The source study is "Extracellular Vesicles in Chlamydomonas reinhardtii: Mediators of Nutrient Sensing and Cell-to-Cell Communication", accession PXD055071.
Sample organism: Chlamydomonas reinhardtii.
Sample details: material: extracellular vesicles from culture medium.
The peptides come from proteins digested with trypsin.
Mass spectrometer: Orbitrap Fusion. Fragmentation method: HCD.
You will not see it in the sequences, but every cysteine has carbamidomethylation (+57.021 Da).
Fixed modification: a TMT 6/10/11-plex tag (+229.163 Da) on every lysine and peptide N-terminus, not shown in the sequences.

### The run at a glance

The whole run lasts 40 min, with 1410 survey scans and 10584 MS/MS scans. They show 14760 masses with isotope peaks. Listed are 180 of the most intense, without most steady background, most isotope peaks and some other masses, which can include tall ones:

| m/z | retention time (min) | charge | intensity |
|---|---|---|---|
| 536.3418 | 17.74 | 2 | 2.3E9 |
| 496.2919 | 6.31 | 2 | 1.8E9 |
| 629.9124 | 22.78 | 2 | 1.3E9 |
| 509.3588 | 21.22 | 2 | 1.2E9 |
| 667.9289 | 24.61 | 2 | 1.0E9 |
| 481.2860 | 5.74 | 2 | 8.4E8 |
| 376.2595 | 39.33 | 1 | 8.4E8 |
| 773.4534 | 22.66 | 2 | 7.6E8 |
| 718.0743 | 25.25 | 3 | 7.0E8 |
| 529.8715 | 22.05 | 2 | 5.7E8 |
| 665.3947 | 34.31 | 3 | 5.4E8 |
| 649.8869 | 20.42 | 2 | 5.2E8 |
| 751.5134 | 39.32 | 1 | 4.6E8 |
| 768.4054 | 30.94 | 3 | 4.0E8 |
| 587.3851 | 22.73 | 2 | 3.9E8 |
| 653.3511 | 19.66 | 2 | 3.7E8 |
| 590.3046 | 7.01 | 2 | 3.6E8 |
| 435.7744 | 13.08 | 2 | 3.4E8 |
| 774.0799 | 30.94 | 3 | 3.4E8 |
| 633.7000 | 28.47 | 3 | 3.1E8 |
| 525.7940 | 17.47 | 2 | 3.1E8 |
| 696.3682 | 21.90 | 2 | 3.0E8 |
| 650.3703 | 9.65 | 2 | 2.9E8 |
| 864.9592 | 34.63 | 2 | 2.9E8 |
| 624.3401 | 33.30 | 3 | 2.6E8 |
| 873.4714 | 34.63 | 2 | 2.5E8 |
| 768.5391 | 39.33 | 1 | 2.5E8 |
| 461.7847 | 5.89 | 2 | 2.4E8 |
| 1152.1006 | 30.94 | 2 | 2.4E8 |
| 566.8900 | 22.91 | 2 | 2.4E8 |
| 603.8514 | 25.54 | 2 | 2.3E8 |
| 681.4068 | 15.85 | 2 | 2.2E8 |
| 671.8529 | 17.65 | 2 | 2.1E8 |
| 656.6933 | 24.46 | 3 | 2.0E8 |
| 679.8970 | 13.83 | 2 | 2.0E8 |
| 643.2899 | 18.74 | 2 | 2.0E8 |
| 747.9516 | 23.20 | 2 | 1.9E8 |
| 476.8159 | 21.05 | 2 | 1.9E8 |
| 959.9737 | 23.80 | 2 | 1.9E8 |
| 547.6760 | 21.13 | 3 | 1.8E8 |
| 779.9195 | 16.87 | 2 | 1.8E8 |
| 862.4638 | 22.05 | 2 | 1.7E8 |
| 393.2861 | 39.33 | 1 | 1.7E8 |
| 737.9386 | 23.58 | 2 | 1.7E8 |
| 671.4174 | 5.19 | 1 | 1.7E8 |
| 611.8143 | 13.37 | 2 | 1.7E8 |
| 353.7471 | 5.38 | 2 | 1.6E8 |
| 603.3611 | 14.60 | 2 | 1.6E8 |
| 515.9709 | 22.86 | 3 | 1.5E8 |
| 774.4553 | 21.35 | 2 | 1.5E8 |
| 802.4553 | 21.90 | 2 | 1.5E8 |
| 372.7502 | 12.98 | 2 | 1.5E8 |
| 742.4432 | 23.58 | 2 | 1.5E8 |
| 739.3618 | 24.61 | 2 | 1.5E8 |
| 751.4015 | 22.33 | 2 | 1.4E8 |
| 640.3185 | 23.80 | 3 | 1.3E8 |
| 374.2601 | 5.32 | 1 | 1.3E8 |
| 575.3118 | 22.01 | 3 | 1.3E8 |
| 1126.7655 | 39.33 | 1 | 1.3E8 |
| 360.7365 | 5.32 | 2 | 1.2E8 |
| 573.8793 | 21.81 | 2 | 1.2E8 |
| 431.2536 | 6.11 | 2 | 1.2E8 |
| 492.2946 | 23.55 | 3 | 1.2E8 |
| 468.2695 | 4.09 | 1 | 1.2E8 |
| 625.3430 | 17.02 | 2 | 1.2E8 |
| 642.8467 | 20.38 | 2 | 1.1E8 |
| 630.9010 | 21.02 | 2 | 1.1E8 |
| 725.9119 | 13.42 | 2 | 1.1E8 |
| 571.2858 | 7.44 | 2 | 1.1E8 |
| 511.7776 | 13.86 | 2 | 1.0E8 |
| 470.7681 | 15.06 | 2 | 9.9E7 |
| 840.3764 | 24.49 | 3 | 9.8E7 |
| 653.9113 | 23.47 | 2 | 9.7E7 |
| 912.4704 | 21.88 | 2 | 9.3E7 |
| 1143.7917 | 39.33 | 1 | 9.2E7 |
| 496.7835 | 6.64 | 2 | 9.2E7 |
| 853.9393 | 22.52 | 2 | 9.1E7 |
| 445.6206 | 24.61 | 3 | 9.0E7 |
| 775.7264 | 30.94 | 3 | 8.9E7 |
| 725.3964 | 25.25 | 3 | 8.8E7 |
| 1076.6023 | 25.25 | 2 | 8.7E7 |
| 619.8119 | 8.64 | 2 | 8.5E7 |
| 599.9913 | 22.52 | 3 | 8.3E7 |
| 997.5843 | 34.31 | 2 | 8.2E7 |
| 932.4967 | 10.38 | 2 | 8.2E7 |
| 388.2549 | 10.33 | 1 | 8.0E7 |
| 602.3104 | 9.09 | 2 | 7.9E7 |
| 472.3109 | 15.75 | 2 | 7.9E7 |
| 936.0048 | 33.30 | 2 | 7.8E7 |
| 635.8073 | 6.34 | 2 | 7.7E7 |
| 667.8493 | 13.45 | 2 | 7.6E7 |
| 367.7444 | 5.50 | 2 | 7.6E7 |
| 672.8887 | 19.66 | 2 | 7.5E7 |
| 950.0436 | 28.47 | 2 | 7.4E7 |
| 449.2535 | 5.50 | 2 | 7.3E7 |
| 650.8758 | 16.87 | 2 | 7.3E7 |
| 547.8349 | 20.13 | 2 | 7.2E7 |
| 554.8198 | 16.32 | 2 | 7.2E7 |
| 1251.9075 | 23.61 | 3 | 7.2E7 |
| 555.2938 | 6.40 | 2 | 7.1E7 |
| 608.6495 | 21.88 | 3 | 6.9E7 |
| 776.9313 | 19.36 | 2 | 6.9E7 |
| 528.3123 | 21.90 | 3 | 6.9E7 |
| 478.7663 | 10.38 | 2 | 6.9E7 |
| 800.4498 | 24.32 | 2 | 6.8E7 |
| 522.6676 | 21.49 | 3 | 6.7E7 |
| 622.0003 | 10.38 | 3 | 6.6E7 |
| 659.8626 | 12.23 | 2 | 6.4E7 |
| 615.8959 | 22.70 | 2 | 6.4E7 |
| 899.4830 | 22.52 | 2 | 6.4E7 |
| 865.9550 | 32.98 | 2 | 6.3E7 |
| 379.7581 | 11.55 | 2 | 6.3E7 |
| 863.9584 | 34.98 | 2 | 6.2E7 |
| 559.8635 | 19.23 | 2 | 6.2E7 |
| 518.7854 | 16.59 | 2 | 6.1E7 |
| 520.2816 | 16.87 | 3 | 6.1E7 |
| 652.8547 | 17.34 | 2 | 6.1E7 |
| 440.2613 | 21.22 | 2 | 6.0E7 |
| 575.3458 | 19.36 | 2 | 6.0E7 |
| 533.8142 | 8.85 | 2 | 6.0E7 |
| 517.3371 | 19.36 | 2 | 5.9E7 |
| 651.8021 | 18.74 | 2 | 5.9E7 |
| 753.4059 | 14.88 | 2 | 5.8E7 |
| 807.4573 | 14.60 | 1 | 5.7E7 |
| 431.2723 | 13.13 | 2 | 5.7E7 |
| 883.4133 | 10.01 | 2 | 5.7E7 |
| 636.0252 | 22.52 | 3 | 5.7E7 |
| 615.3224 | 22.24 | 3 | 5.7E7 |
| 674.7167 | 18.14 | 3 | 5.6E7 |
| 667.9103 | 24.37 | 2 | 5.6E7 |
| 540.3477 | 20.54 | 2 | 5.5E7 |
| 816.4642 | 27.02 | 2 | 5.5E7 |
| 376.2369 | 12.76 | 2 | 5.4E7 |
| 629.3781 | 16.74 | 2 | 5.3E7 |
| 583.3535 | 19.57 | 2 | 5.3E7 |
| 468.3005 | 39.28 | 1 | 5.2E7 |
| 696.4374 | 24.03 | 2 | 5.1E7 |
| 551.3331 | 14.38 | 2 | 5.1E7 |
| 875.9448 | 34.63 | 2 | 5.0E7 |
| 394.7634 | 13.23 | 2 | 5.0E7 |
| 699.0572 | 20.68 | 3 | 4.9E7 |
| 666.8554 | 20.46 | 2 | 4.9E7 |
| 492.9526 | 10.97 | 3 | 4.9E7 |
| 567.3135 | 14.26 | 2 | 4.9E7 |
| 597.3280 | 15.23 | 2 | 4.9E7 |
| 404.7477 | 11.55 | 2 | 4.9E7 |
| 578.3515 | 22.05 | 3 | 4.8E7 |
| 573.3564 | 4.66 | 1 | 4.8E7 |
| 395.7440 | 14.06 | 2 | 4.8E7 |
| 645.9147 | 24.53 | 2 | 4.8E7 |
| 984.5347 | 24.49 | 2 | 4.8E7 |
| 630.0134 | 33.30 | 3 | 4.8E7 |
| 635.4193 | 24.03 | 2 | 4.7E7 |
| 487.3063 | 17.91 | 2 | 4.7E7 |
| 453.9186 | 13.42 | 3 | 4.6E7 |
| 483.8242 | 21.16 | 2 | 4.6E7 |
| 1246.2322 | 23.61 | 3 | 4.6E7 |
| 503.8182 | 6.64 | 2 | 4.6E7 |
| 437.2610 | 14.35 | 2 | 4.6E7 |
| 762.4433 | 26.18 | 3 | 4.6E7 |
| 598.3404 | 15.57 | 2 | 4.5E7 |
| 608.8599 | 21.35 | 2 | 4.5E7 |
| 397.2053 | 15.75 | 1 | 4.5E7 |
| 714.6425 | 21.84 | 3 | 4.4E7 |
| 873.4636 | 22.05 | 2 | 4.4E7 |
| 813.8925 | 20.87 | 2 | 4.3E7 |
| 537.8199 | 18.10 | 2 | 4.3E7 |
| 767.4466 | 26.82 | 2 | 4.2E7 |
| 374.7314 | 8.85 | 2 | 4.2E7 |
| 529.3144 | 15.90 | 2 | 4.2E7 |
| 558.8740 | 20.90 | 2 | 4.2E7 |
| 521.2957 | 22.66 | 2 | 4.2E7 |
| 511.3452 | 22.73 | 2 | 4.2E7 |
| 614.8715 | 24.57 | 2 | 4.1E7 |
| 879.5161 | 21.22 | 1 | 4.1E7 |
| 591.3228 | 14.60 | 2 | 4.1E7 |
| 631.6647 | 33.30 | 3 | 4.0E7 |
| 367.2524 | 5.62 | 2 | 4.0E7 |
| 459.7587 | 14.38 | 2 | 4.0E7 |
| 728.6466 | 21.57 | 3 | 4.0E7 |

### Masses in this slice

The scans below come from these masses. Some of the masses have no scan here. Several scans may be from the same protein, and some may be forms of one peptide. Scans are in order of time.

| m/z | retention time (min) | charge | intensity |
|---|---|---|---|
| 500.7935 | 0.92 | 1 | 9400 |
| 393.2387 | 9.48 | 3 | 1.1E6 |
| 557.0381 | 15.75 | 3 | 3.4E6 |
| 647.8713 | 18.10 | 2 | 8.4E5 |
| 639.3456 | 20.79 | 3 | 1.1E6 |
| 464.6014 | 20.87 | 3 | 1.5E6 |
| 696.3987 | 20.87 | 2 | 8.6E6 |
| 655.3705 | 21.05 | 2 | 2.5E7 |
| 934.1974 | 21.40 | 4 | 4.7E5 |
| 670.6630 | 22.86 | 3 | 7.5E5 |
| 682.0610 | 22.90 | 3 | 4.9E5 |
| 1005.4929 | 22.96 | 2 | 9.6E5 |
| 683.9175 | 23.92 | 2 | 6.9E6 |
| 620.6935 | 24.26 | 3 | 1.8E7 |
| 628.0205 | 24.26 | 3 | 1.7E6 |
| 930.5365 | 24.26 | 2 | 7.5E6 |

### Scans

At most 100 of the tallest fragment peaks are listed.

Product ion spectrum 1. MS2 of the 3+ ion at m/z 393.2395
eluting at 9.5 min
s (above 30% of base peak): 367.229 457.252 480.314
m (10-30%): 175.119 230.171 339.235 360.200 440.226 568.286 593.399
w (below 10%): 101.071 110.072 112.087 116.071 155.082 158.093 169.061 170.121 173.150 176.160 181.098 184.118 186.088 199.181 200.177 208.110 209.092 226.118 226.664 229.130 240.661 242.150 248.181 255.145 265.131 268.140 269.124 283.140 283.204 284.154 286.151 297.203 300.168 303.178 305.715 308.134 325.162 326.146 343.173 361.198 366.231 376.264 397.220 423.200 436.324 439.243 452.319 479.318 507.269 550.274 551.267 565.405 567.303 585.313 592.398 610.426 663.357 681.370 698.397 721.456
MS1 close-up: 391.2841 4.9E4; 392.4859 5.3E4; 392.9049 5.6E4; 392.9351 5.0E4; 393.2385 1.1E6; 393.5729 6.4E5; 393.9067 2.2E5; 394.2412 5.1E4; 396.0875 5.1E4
Peptide call: HLLQPGQR 99%
Source protein: Nucleotide-diphospho-sugar transferase domain-containing protein (CHLRE_12g493750v5, A0A2K3D1U5)
Explained peaks: {"immonium Q": 101.071, "immonium H": 110.072, "immonium R-17": 112.087, "PG internal": 155.082, "y1-17": 158.093, "y1": 175.119, "b1^2": 184.118, "GQ internal": 186.088, "QP internal": 226.118, "y4^2": 229.130, "cleaved tag": 230.171, "b2^2": 240.661, "LQ internal": 242.150, "QPG internal": 283.140, "y2-17": 286.151, "b3^2": 297.203, "y2": 303.178, "a1": 339.235, "y3-17": 343.173, "y3": 360.200, "b1": 367.229, "y4-18": 439.243, "y4-17": 440.226, "a2": 452.319, "y4": 457.252, "b2": 480.314, "a3": 565.405, "y5-17": 568.286, "y5": 585.313, "b3": 593.399, "y6-17": 681.370, "y6": 698.397, "b4": 721.456}

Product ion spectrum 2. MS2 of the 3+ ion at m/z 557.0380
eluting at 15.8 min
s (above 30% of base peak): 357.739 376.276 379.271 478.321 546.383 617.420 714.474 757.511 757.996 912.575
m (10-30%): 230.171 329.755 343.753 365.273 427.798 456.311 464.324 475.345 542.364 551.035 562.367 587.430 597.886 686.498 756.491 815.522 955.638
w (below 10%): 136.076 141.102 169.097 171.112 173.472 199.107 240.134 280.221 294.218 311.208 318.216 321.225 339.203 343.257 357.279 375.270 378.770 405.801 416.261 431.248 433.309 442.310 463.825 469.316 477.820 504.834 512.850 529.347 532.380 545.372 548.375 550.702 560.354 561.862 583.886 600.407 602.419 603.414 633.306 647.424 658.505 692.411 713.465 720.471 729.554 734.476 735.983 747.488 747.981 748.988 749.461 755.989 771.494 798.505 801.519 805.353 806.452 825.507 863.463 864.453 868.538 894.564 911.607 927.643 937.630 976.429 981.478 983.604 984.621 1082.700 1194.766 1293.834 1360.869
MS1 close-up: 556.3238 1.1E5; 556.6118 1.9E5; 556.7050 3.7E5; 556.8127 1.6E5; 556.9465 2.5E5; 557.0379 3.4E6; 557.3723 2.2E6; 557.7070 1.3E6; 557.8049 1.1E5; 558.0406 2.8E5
Peptide call: KVPATPVAAK 50%; alternatively KPVATPVAAK 15%; alternatively KPVATPAVAK 10%
The peaks leave doubt about the order of one residue pair.
Explained peaks (first sequence): {"cleaved tag": 230.171, "b1^2": 294.218, "PVAA internal": 339.203, "b2^2": 343.753, "y5^2": 357.739, "y1": 376.276, "b4^2": 427.798, "b5-18^2": 469.316, "b5^2": 478.321, "prec-18^3": 551.035, "b1": 587.430, "y4": 617.420, "b9^2": 647.424, "a2": 658.505, "b2": 686.498, "y5": 714.474, "y6": 815.522, "a5": 927.643, "b5-18": 937.630, "b5": 955.638, "y8": 983.604, "b9": 1293.834}

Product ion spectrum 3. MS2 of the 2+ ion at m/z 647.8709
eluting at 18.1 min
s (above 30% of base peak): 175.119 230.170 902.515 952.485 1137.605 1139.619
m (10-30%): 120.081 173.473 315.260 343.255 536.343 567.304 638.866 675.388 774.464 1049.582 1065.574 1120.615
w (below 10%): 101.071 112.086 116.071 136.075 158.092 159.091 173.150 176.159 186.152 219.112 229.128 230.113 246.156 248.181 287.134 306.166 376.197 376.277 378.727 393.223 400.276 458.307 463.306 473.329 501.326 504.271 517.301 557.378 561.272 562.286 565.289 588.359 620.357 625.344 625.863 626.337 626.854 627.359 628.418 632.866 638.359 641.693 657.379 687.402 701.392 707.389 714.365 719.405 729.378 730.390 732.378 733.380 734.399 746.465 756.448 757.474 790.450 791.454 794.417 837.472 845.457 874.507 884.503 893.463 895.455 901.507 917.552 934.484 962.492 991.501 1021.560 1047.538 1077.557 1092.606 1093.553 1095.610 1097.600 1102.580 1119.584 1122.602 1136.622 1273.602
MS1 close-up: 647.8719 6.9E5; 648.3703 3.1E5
Peptide call: LGTSSVQFAR 99%
Source protein: Phosphoenolpyruvate carboxylase 2 (Ppc2, Q6R2V6)
Explained peaks: {"immonium Q": 101.071, "immonium R-17": 112.086, "immonium F": 120.081, "y1-17": 158.092, "y1": 175.119, "y2-17": 229.128, "cleaved tag": 230.170, "y2": 246.156, "a1": 315.260, "b1": 343.255, "y3-17": 376.197, "y3": 393.223, "b2": 400.276, "a3": 473.329, "b3": 501.326, "b4": 588.359, "y5": 620.357, "prec-18^2": 638.866, "b5-18": 657.379, "b5": 675.388, "y6": 707.389, "a6": 746.465, "b6-18": 756.448, "b6": 774.464, "y7": 794.417, "b7-18": 884.503, "y8": 895.455, "b7": 902.515, "y9-18": 934.484, "y9": 952.485, "b8": 1049.582, "b9": 1120.615}

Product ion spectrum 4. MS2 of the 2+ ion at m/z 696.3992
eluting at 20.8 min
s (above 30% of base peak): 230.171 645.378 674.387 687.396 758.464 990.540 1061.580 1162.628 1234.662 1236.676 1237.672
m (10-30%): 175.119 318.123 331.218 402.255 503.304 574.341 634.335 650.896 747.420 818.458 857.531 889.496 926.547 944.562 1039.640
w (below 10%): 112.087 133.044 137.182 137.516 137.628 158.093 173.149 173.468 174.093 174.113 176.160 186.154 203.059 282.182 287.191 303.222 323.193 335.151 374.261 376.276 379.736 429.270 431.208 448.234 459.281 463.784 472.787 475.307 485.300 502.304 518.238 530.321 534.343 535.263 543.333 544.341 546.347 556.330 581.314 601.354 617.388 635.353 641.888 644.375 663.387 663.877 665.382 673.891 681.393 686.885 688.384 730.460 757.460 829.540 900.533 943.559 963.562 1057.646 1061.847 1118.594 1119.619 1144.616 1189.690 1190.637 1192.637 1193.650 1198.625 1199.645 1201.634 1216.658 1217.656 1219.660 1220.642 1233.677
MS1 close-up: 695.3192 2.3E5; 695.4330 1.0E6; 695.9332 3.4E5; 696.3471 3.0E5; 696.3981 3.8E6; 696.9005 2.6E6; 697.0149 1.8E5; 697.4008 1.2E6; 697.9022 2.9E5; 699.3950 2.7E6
Peptide call: TATAAIVSLCR 99%
Source protein: Peptidase M11 gametolysin domain-containing protein (CHLRE_03g144564v5, A8J363)
Explained peaks: {"immonium R-17": 112.087, "immonium C(cam)": 133.044, "y1-17": 158.093, "y1": 175.119, "cleaved tag": 230.171, "a1": 303.222, "y2-17": 318.123, "b1": 331.218, "y2": 335.151, "a2": 374.261, "b2": 402.255, "y3-17": 431.208, "y3": 448.234, "a3": 475.307, "b3": 503.304, "y4-17": 518.238, "y4": 535.263, "a4": 546.347, "b4-18": 556.330, "b4": 574.341, "a5": 617.388, "y5": 634.335, "b5": 645.378, "prec-18^2": 687.396, "y6": 747.420, "b6": 758.464, "y7": 818.458, "a7": 829.540, "b7": 857.531, "y8": 889.496, "b8-18": 926.547, "b8": 944.562, "y9": 990.540, "b9-18": 1039.640, "b9": 1057.646, "y10": 1061.580}

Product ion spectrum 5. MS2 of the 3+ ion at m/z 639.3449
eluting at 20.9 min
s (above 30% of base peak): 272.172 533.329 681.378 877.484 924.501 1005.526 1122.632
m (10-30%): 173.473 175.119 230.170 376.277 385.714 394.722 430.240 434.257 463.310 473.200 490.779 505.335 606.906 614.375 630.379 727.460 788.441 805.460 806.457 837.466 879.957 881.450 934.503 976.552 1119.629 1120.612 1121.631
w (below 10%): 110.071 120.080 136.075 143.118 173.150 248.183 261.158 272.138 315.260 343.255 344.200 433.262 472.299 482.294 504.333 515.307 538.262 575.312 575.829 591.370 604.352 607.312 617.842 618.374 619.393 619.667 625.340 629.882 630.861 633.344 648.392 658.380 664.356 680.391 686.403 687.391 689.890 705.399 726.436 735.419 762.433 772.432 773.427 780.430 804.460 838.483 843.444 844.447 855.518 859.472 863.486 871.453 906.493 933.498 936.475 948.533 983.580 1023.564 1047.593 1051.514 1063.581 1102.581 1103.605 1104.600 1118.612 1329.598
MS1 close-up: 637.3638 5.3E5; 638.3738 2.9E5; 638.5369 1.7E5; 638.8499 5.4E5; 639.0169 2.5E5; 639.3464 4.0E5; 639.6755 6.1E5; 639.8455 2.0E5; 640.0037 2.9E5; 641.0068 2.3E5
Peptide call: KYDDAVEVTFDR 45%
Source protein: Plastid lipid-associated protein/fibrillin conserved domain-containing protein (CHLRE_16g674800v5, A0A2K3CVH1), if the peptide is right
Explained peaks: {"immonium F": 120.080, "immonium Y": 136.075, "y1": 175.119, "cleaved tag": 230.170, "y2-18": 272.138, "b3^2": 433.262, "b4^2": 490.779, "y4": 538.262, "b6^2": 575.829, "prec-18^3": 633.344, "b8-17^2": 681.378, "b8^2": 689.890, "b11^2": 871.453, "y8": 936.475, "y9": 1051.514, "y11": 1329.598}
Another precursor seems to contribute: IEWNAGK, charge 2, m/z 638.38; its peaks: y1 376.277, b2 472.299, y3 504.333, y4 618.374, b3 658.380, y5 804.460, y6 933.498

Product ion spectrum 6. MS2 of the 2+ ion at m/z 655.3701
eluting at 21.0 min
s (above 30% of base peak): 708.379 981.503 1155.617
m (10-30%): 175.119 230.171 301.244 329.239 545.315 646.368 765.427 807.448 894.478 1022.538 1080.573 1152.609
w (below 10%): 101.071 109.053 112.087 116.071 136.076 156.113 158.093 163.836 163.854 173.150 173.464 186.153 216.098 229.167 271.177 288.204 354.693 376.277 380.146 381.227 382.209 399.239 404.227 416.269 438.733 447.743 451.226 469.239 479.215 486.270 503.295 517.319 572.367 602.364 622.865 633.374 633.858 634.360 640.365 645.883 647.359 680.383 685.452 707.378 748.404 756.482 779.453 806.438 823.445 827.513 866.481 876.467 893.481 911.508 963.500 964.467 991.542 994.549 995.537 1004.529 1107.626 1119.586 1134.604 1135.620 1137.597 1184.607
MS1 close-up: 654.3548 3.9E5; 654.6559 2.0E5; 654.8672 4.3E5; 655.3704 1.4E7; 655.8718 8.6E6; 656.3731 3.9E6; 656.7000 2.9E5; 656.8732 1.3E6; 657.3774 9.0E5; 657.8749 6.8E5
Peptide call: VSEYVSQLR 99%
Source protein: Ferritin (Fer1, Q8LRU1)
Explained peaks: {"immonium Q": 101.071, "immonium R-17": 112.087, "immonium Y": 136.076, "y1-17": 158.093, "y1": 175.119, "SQ internal": 216.098, "cleaved tag": 230.171, "y2-17": 271.177, "y2": 288.204, "a1": 301.244, "b1": 329.239, "SEY internal": 380.146, "y3-17": 399.239, "b2": 416.269, "y7-18^2": 438.733, "y7^2": 447.743, "SEYV internal": 479.215, "y4-17": 486.270, "y4": 503.295, "a3": 517.319, "b3": 545.315, "y5": 602.364, "prec-18^2": 646.368, "a4": 680.383, "b4": 708.379, "y6-17": 748.404, "y6": 765.427, "a5": 779.453, "b5": 807.448, "a6": 866.481, "b6-18": 876.467, "b6": 894.478, "y8-18": 963.500, "y8-17": 964.467, "y8": 981.503, "a7": 994.549, "b7-18": 1004.529, "b7": 1022.538, "a8": 1107.626, "b8": 1135.620}

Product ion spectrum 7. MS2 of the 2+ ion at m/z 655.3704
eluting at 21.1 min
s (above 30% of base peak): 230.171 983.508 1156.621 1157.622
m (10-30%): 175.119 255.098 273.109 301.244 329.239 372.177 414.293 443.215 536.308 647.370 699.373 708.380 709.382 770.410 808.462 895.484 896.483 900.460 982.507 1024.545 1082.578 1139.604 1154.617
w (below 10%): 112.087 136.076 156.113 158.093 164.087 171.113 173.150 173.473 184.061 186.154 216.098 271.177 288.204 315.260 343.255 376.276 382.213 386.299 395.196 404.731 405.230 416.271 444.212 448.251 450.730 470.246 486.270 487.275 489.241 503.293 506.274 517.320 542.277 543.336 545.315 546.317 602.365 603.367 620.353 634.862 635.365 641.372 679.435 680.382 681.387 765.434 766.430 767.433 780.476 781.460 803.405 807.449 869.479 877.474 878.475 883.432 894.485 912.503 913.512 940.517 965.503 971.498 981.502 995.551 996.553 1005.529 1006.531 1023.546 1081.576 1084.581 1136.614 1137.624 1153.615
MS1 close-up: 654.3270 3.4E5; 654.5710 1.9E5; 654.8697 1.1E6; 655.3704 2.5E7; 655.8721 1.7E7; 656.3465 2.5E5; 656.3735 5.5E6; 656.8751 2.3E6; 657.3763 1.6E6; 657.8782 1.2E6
The same precursor as scan 6 and at about the same time. Recurring here: that scan's b5, b6, y1, y2, y4, y5, y6 and y8.
Peptide call: VSEYVSQLR 90%
Source protein: Ferritin (Fer1, Q8LRU1)
Explained peaks: {"immonium R-17": 112.087, "immonium Y": 136.076, "y1-17": 158.093, "y1": 175.119, "cleaved tag": 230.171, "y2-17": 271.177, "y2": 288.204, "a1": 301.244, "b1": 329.239, "b2": 416.271, "y4-17": 486.270, "y4": 503.293, "a3": 517.320, "b3": 545.315, "y5": 602.365, "a4": 680.382, "b4": 708.380, "y6": 765.434, "b5": 807.449, "b6": 894.485, "y8": 981.502}

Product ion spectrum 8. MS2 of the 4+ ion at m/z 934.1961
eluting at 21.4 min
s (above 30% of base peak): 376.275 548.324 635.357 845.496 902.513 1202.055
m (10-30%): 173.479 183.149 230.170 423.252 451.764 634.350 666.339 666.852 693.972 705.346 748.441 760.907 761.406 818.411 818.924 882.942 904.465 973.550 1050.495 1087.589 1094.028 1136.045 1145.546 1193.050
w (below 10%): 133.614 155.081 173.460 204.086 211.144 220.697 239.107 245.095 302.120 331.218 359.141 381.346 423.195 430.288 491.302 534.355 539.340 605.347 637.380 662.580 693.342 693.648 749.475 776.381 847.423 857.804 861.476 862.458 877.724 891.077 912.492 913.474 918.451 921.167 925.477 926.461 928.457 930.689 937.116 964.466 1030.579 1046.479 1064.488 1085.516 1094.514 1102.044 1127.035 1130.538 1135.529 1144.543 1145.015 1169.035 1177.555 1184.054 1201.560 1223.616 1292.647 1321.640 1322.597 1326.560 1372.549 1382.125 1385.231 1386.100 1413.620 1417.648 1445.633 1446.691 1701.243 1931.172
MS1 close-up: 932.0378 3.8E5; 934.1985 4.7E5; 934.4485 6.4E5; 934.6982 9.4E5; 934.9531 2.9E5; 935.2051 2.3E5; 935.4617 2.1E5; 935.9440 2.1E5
Peptide call: TVCDAAGCVKDEYGDSTDPM[Oxidation]GGAGPISGDK 99%
Source protein: Peptidase M11 gametolysin domain-containing protein (CHLRE_03g144564v5, A8J363)
Explained peaks: {"GP internal": 155.081, "PI-28 internal": 183.149, "PI internal": 211.144, "cleaved tag": 230.170, "PM[Oxidation] internal": 245.095, "PM[Oxidation]G internal": 302.120, "b1": 331.218, "PM[Oxidation]GG internal": 359.141, "y1": 376.275, "y6^2": 423.252, "b2": 430.288, "y7^2": 451.764, "y2": 491.302, "y3": 548.324, "y12-64^2": 634.350, "y4": 635.357, "y12^2": 666.339, "b4": 705.346, "y5": 748.441, "b10^2": 760.907, "b10^2 M+1": 761.406, "b5": 776.381, "b11^2": 818.411, "y6": 845.496, "b6": 847.423, "b12^2": 882.942, "y7": 902.513, "b13^2": 964.466, "y8": 973.550, "y9": 1030.579, "b8-18": 1046.479, "b15^2": 1050.495, "b8": 1064.488, "b16-17^2": 1085.516, "y10": 1087.589, "b16^2": 1094.028, "b17-18^2": 1135.529, "b17^2": 1144.543, "b9-18": 1145.546, "b18-18^2": 1193.050, "b18^2": 1202.055, "y13": 1446.691}

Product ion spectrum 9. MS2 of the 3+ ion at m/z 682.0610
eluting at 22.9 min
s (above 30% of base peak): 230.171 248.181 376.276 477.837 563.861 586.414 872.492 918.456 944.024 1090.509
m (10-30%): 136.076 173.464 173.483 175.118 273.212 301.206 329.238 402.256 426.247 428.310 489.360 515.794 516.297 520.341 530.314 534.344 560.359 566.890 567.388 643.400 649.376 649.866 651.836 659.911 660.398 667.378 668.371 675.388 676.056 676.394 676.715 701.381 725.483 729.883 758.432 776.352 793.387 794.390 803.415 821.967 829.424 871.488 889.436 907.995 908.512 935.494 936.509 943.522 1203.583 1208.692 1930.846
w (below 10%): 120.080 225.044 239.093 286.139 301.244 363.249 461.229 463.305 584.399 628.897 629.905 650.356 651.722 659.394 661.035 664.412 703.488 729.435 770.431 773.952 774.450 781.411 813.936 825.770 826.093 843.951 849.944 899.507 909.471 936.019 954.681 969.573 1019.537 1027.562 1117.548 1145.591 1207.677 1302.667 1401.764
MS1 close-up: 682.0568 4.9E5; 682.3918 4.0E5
Peptide call: ATQLCN[Deamidated]GDLVRPLK 99%
Source protein: C2 domain-containing protein (CHLRE_03g170150v5, A0A2K3DX01)
Explained peaks: {"cleaved tag": 230.171, "a1": 273.212, "GDL internal": 286.139, "b1": 301.206, "y4-17^2": 363.249, "y1": 376.276, "b2": 402.256, "y6^2": 477.837, "y2": 489.360, "b3": 530.314, "y8^2": 563.861, "y3": 586.414, "b4": 643.400, "prec-18^3": 676.056, "prec-17^3": 676.394, "y10^2": 701.381, "y4-17": 725.483, "b11^2": 729.883, "b5": 803.415, "y12^2": 821.967, "y13^2": 872.492, "b6": 918.456, "y6": 954.681, "b8": 1090.509, "b9": 1203.583, "b10": 1302.667, "y10": 1401.764}

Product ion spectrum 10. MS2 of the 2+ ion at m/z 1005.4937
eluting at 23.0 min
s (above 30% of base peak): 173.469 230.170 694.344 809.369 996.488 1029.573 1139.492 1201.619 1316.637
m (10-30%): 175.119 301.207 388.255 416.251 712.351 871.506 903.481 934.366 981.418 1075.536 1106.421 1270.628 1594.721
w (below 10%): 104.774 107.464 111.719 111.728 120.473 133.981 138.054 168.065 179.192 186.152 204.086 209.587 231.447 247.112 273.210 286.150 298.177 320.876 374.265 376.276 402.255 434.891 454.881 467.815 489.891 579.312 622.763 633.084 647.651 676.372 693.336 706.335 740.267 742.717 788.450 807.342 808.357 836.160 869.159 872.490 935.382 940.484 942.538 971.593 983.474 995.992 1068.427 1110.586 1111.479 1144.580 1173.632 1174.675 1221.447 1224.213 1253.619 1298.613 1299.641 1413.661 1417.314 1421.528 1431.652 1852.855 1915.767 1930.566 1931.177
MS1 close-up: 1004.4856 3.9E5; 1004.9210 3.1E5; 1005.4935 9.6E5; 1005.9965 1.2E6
Peptide call: WYDN[Deamidated]GDSAPVTASLQR 99%
Source protein: Peptidase M11 gametolysin domain-containing protein (CHLRE_03g144564v5, A8J363)
Explained peaks: {"y1": 175.119, "cleaved tag": 230.170, "y2-17": 286.150, "PVT internal": 298.177, "a1": 388.255, "b1": 416.251, "b2": 579.312, "b3": 694.344, "b4": 809.369, "y8": 871.506, "y9": 942.538, "b6": 981.418, "prec-18^2": 996.488, "y10": 1029.573, "b8": 1139.492, "y11": 1144.580, "y12": 1201.619, "y13-18": 1298.613, "y13-17": 1299.641, "y13": 1316.637, "y14-18": 1413.661, "y14": 1431.652, "b13": 1594.721}

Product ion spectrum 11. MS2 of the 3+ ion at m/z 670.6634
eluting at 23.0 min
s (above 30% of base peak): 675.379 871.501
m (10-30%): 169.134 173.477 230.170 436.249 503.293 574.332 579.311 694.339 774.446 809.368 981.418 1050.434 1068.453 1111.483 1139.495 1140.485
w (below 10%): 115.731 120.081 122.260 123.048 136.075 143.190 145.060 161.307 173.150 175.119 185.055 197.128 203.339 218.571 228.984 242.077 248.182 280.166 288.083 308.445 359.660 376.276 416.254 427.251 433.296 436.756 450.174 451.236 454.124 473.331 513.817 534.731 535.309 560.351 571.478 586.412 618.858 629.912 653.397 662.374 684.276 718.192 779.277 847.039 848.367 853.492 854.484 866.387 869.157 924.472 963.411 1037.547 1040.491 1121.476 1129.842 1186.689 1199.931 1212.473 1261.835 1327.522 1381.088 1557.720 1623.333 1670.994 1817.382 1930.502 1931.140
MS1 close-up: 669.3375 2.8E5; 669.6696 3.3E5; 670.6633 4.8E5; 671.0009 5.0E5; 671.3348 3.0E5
The same neutral mass as scan 10, in a different charge state and at about the same time. Recurring here: scan 10's b1, b2, b3, b4, b6, b8, y1 and y8.
Peptide call: WYDN[Deamidated]GDSAPVTASLQR 99%
Source protein: Peptidase M11 gametolysin domain-containing protein (CHLRE_03g144564v5, A8J363)
Explained peaks: {"immonium Y": 136.075, "PV-28 internal": 169.134, "y1": 175.119, "PV internal": 197.128, "cleaved tag": 230.170, "DN[Deamidated]G internal": 288.083, "b1": 416.254, "y8-18^2": 427.251, "y8^2": 436.249, "y4": 503.293, "y5": 574.332, "b2": 579.311, "y6": 675.379, "b3": 694.339, "y7": 774.446, "b4": 809.368, "b5-18": 848.367, "y8-18": 853.492, "y8-17": 854.484, "b5": 866.387, "y8": 871.501, "b6-18": 963.411, "b6": 981.418, "b7-18": 1050.434, "b7": 1068.453, "b8-18": 1121.476, "b8": 1139.495}

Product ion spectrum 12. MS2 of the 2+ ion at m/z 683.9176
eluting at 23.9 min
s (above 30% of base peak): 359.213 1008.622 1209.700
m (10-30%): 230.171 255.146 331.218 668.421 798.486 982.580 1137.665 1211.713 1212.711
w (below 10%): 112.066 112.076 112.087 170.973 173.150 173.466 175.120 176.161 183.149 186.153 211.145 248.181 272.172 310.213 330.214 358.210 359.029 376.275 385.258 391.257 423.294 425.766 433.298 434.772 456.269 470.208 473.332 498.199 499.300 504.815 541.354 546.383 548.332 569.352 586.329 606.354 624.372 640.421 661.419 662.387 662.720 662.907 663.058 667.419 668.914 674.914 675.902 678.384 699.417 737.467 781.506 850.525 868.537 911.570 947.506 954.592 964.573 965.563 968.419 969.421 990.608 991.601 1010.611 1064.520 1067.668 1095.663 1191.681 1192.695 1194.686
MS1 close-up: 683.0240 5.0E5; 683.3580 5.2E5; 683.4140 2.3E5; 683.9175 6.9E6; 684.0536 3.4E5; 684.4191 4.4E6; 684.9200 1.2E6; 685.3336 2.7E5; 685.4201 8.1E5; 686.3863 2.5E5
Peptide call: EPIVISNIPR 99%
Source protein: Isocitrate dehydrogenase [NADP] (CHLRE_04g214500v5, A0A2K3DTT8)
Explained peaks: {"immonium R-17": 112.087, "y1": 175.120, "PI-28 internal": 183.149, "PI internal": 211.145, "cleaved tag": 230.171, "y2-17": 255.146, "y2": 272.172, "PIV internal": 310.213, "a1": 331.218, "b1": 359.213, "y3": 385.258, "b2": 456.269, "y4": 499.300, "y9^2": 504.815, "a3": 541.354, "b3": 569.352, "y5": 586.329, "PIVISN internal": 624.372, "a4": 640.421, "b4": 668.421, "prec-18^2": 674.914, "y6": 699.417, "b5": 781.506, "y7": 798.486, "b6-18": 850.525, "b6": 868.537, "y8": 911.570, "b7-18": 964.573, "b7": 982.580, "y9-18": 990.608, "y9-17": 991.601, "y9": 1008.622, "a8": 1067.668, "b8": 1095.663}

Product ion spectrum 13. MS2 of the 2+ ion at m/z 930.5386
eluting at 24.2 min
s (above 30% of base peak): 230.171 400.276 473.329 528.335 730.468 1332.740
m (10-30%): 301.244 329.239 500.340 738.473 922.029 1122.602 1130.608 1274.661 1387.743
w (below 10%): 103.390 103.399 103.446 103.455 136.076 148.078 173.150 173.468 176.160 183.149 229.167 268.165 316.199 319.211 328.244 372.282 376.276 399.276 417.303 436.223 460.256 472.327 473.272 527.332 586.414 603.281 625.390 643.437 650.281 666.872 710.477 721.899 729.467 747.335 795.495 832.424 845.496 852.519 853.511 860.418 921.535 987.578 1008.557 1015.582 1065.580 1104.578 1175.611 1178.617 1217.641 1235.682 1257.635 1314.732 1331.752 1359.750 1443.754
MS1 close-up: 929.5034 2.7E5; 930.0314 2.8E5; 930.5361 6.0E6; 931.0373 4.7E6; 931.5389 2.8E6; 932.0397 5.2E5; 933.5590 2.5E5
Peptide call: VAQPLGGYDSGLPK 99%
Source protein: Peptidase M11 gametolysin domain-containing protein (CHLRE_03g144564v5, A8J363)
Explained peaks: {"immonium Y": 136.076, "cleaved tag": 230.171, "PLG internal": 268.165, "a1": 301.244, "b1": 329.239, "a2": 372.282, "y1": 376.276, "b2": 400.276, "y2": 473.329, "a3": 500.340, "b3": 528.335, "y3": 586.414, "PLGGYD internal": 603.281, "b4": 625.390, "y4": 643.437, "y11^2": 666.872, "a5": 710.477, "y12-18^2": 721.899, "y5": 730.468, "b5": 738.473, "b6": 795.495, "y6": 845.496, "b7": 852.519, "prec-18^2": 921.535, "prec-17^2": 922.029, "y7": 1008.557, "b8": 1015.582, "y8": 1065.580, "y9": 1122.602, "b9": 1130.608, "b10": 1217.641, "y10": 1235.682, "b11-17": 1257.635, "b11": 1274.661, "y11-18": 1314.732, "y11": 1332.740, "a12": 1359.750, "b12": 1387.743}

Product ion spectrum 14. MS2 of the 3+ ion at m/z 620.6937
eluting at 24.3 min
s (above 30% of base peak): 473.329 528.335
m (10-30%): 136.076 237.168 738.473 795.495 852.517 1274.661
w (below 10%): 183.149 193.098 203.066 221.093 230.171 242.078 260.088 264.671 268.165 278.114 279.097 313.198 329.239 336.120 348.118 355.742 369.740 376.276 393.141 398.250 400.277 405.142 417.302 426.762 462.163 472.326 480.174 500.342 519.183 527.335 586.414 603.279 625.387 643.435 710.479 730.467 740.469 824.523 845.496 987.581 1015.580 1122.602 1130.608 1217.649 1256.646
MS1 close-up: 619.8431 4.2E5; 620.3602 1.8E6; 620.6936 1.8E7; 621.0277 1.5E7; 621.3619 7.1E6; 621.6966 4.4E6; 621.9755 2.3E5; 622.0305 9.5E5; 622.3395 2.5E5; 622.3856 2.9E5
The same neutral mass as scan 13, at another charge and at about the same time. Recurring here: that scan's b11, y1, y2, y3, y4, y5, y6 and y9.
Peptide call: VAQPLGGYDSGLPK 99%
Source protein: Peptidase M11 gametolysin domain-containing protein (CHLRE_03g144564v5, A8J363)
Explained peaks: {"immonium Y": 136.076, "GY-28 internal": 193.098, "DS internal": 203.066, "GY internal": 221.093, "cleaved tag": 230.171, "y2^2": 237.168, "DSG-18 internal": 242.078, "DSG internal": 260.088, "PLG internal": 268.165, "GGY internal": 278.114, "YD internal": 279.097, "b1": 329.239, "GYD internal": 336.120, "y1": 376.276, "GGYD internal": 393.141, "b2": 400.277, "y2": 473.329, "a3": 500.342, "b3": 528.335, "y3": 586.414, "PLGGYD internal": 603.279, "b4": 625.387, "y4": 643.435, "a5": 710.479, "y5": 730.467, "b5": 738.473, "b6": 795.495, "a7": 824.523, "y6": 845.496, "b7": 852.517, "a8": 987.581, "b8": 1015.580, "y9": 1122.602, "b9": 1130.608, "b10": 1217.649, "b11-18": 1256.646, "b11": 1274.661}

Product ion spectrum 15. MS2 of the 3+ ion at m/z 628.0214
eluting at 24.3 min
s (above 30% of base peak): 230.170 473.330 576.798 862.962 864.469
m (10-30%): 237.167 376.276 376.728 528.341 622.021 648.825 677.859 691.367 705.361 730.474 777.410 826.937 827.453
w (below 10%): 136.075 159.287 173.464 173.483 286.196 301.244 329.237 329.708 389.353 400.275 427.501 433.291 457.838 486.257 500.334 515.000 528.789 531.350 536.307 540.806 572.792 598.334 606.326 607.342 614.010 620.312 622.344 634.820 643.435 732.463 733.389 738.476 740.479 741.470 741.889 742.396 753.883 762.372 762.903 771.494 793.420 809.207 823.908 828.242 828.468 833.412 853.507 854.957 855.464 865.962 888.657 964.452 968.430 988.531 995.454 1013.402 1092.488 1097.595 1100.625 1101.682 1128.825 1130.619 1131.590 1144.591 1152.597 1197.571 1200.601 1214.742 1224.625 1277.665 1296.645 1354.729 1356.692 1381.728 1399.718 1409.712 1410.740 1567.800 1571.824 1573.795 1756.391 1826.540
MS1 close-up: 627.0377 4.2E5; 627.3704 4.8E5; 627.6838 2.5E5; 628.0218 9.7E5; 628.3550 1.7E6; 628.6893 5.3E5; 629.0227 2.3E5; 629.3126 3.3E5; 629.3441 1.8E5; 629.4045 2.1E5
Against scan 13, this peptide measures about 21.98 Da heavier. Shared peaks include scan 13's b1, b2, b3, b5, y1, y2, y4 and y5. Shifted by that mass: scan 13's b9 to 1152.597, b11 to 1296.645, b12 to 1409.712, y9 to 1144.591, y11 to 1354.729.
Peptide call: VAQPLGGYDSGLPK and a sodium ion in place of a proton (+21.982 Da), position not fixed by the fragments 90%
Source protein: Peptidase M11 gametolysin domain-containing protein (CHLRE_03g144564v5, A8J363)
Explained peaks: {"immonium Y": 136.075, "cleaved tag": 230.170, "y2^2": 237.167, "a1": 301.244, "b1": 329.237, "y1": 376.276, "b2": 400.275, "y2": 473.330, "a3": 500.334, "b3": 528.341, "y9^2": 572.792, "prec-18^3": 622.021, "prec-17^3": 622.344, "y4": 643.435, "y11^2": 677.859, "y5": 730.474, "y12-17^2": 733.389, "b5": 738.476, "y12^2": 741.889, "y12^2 M+1": 742.396, "y13^2": 777.410, "y9": 1144.591, "b9": 1152.597, "b11": 1296.645, "y11": 1354.729, "a12": 1381.728, "b12": 1409.712}

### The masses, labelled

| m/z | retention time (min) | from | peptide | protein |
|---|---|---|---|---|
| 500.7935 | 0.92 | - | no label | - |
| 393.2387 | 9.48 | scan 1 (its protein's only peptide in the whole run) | HLLQPGQR | Nucleotide-diphospho-sugar transferase domain-containing protein (A0A2K3D1U5) (rests on one peptide) |
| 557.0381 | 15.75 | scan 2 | KVPATPVAAK (only a guess) | - |
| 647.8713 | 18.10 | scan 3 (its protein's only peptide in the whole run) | LGTSSVQFAR | Ppc2 (rests on one peptide) |
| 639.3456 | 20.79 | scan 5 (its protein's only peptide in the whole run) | KYDDAVEVTFDR (only a guess) | Plastid lipid-associated protein/fibrillin conserved domain-containing protein (A0A2K3CVH1), if the peptide is right (rests on one peptide) |
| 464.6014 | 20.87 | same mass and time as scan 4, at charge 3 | TATAAIVSLCR | Peptidase M11 gametolysin domain-containing protein (A8J363) |
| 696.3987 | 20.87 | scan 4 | TATAAIVSLCR | Peptidase M11 gametolysin domain-containing protein (A8J363) |
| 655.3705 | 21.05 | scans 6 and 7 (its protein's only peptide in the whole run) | VSEYVSQLR | Fer1 (rests on one peptide) |
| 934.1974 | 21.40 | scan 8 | TVCDAAGCVKDEYGDSTDPM[Oxidation]GGAGPISGDK | Peptidase M11 gametolysin domain-containing protein (A8J363) |
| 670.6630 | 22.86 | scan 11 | WYDN[Deamidated]GDSAPVTASLQR | Peptidase M11 gametolysin domain-containing protein (A8J363) |
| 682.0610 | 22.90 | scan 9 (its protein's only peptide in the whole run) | ATQLCN[Deamidated]GDLVRPLK | C2 domain-containing protein (A0A2K3DX01) (rests on one peptide) |
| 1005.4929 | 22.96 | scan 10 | WYDN[Deamidated]GDSAPVTASLQR | Peptidase M11 gametolysin domain-containing protein (A8J363) |
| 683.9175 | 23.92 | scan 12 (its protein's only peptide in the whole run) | EPIVISNIPR | Isocitrate dehydrogenase [NADP] (A0A2K3DTT8) (rests on one peptide) |
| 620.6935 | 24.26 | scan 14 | VAQPLGGYDSGLPK | Peptidase M11 gametolysin domain-containing protein (A8J363) |
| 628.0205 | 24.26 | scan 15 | VAQPLGGYDSGLPK, carrying a sodium ion in place of a proton (+21.982 Da) at an undetermined site | Peptidase M11 gametolysin domain-containing protein (A8J363) |
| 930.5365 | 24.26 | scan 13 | VAQPLGGYDSGLPK | Peptidase M11 gametolysin domain-containing protein (A8J363) |

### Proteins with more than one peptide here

- Scans 4, 8, 10, 11, 13, 14 and 15: 4 peptides of Peptidase M11 gametolysin domain-containing protein (CHLRE_03g144564v5, A8J363). These scans cover residues 271-286, 445-474, 550-563 and 642-652 of its 756 residues.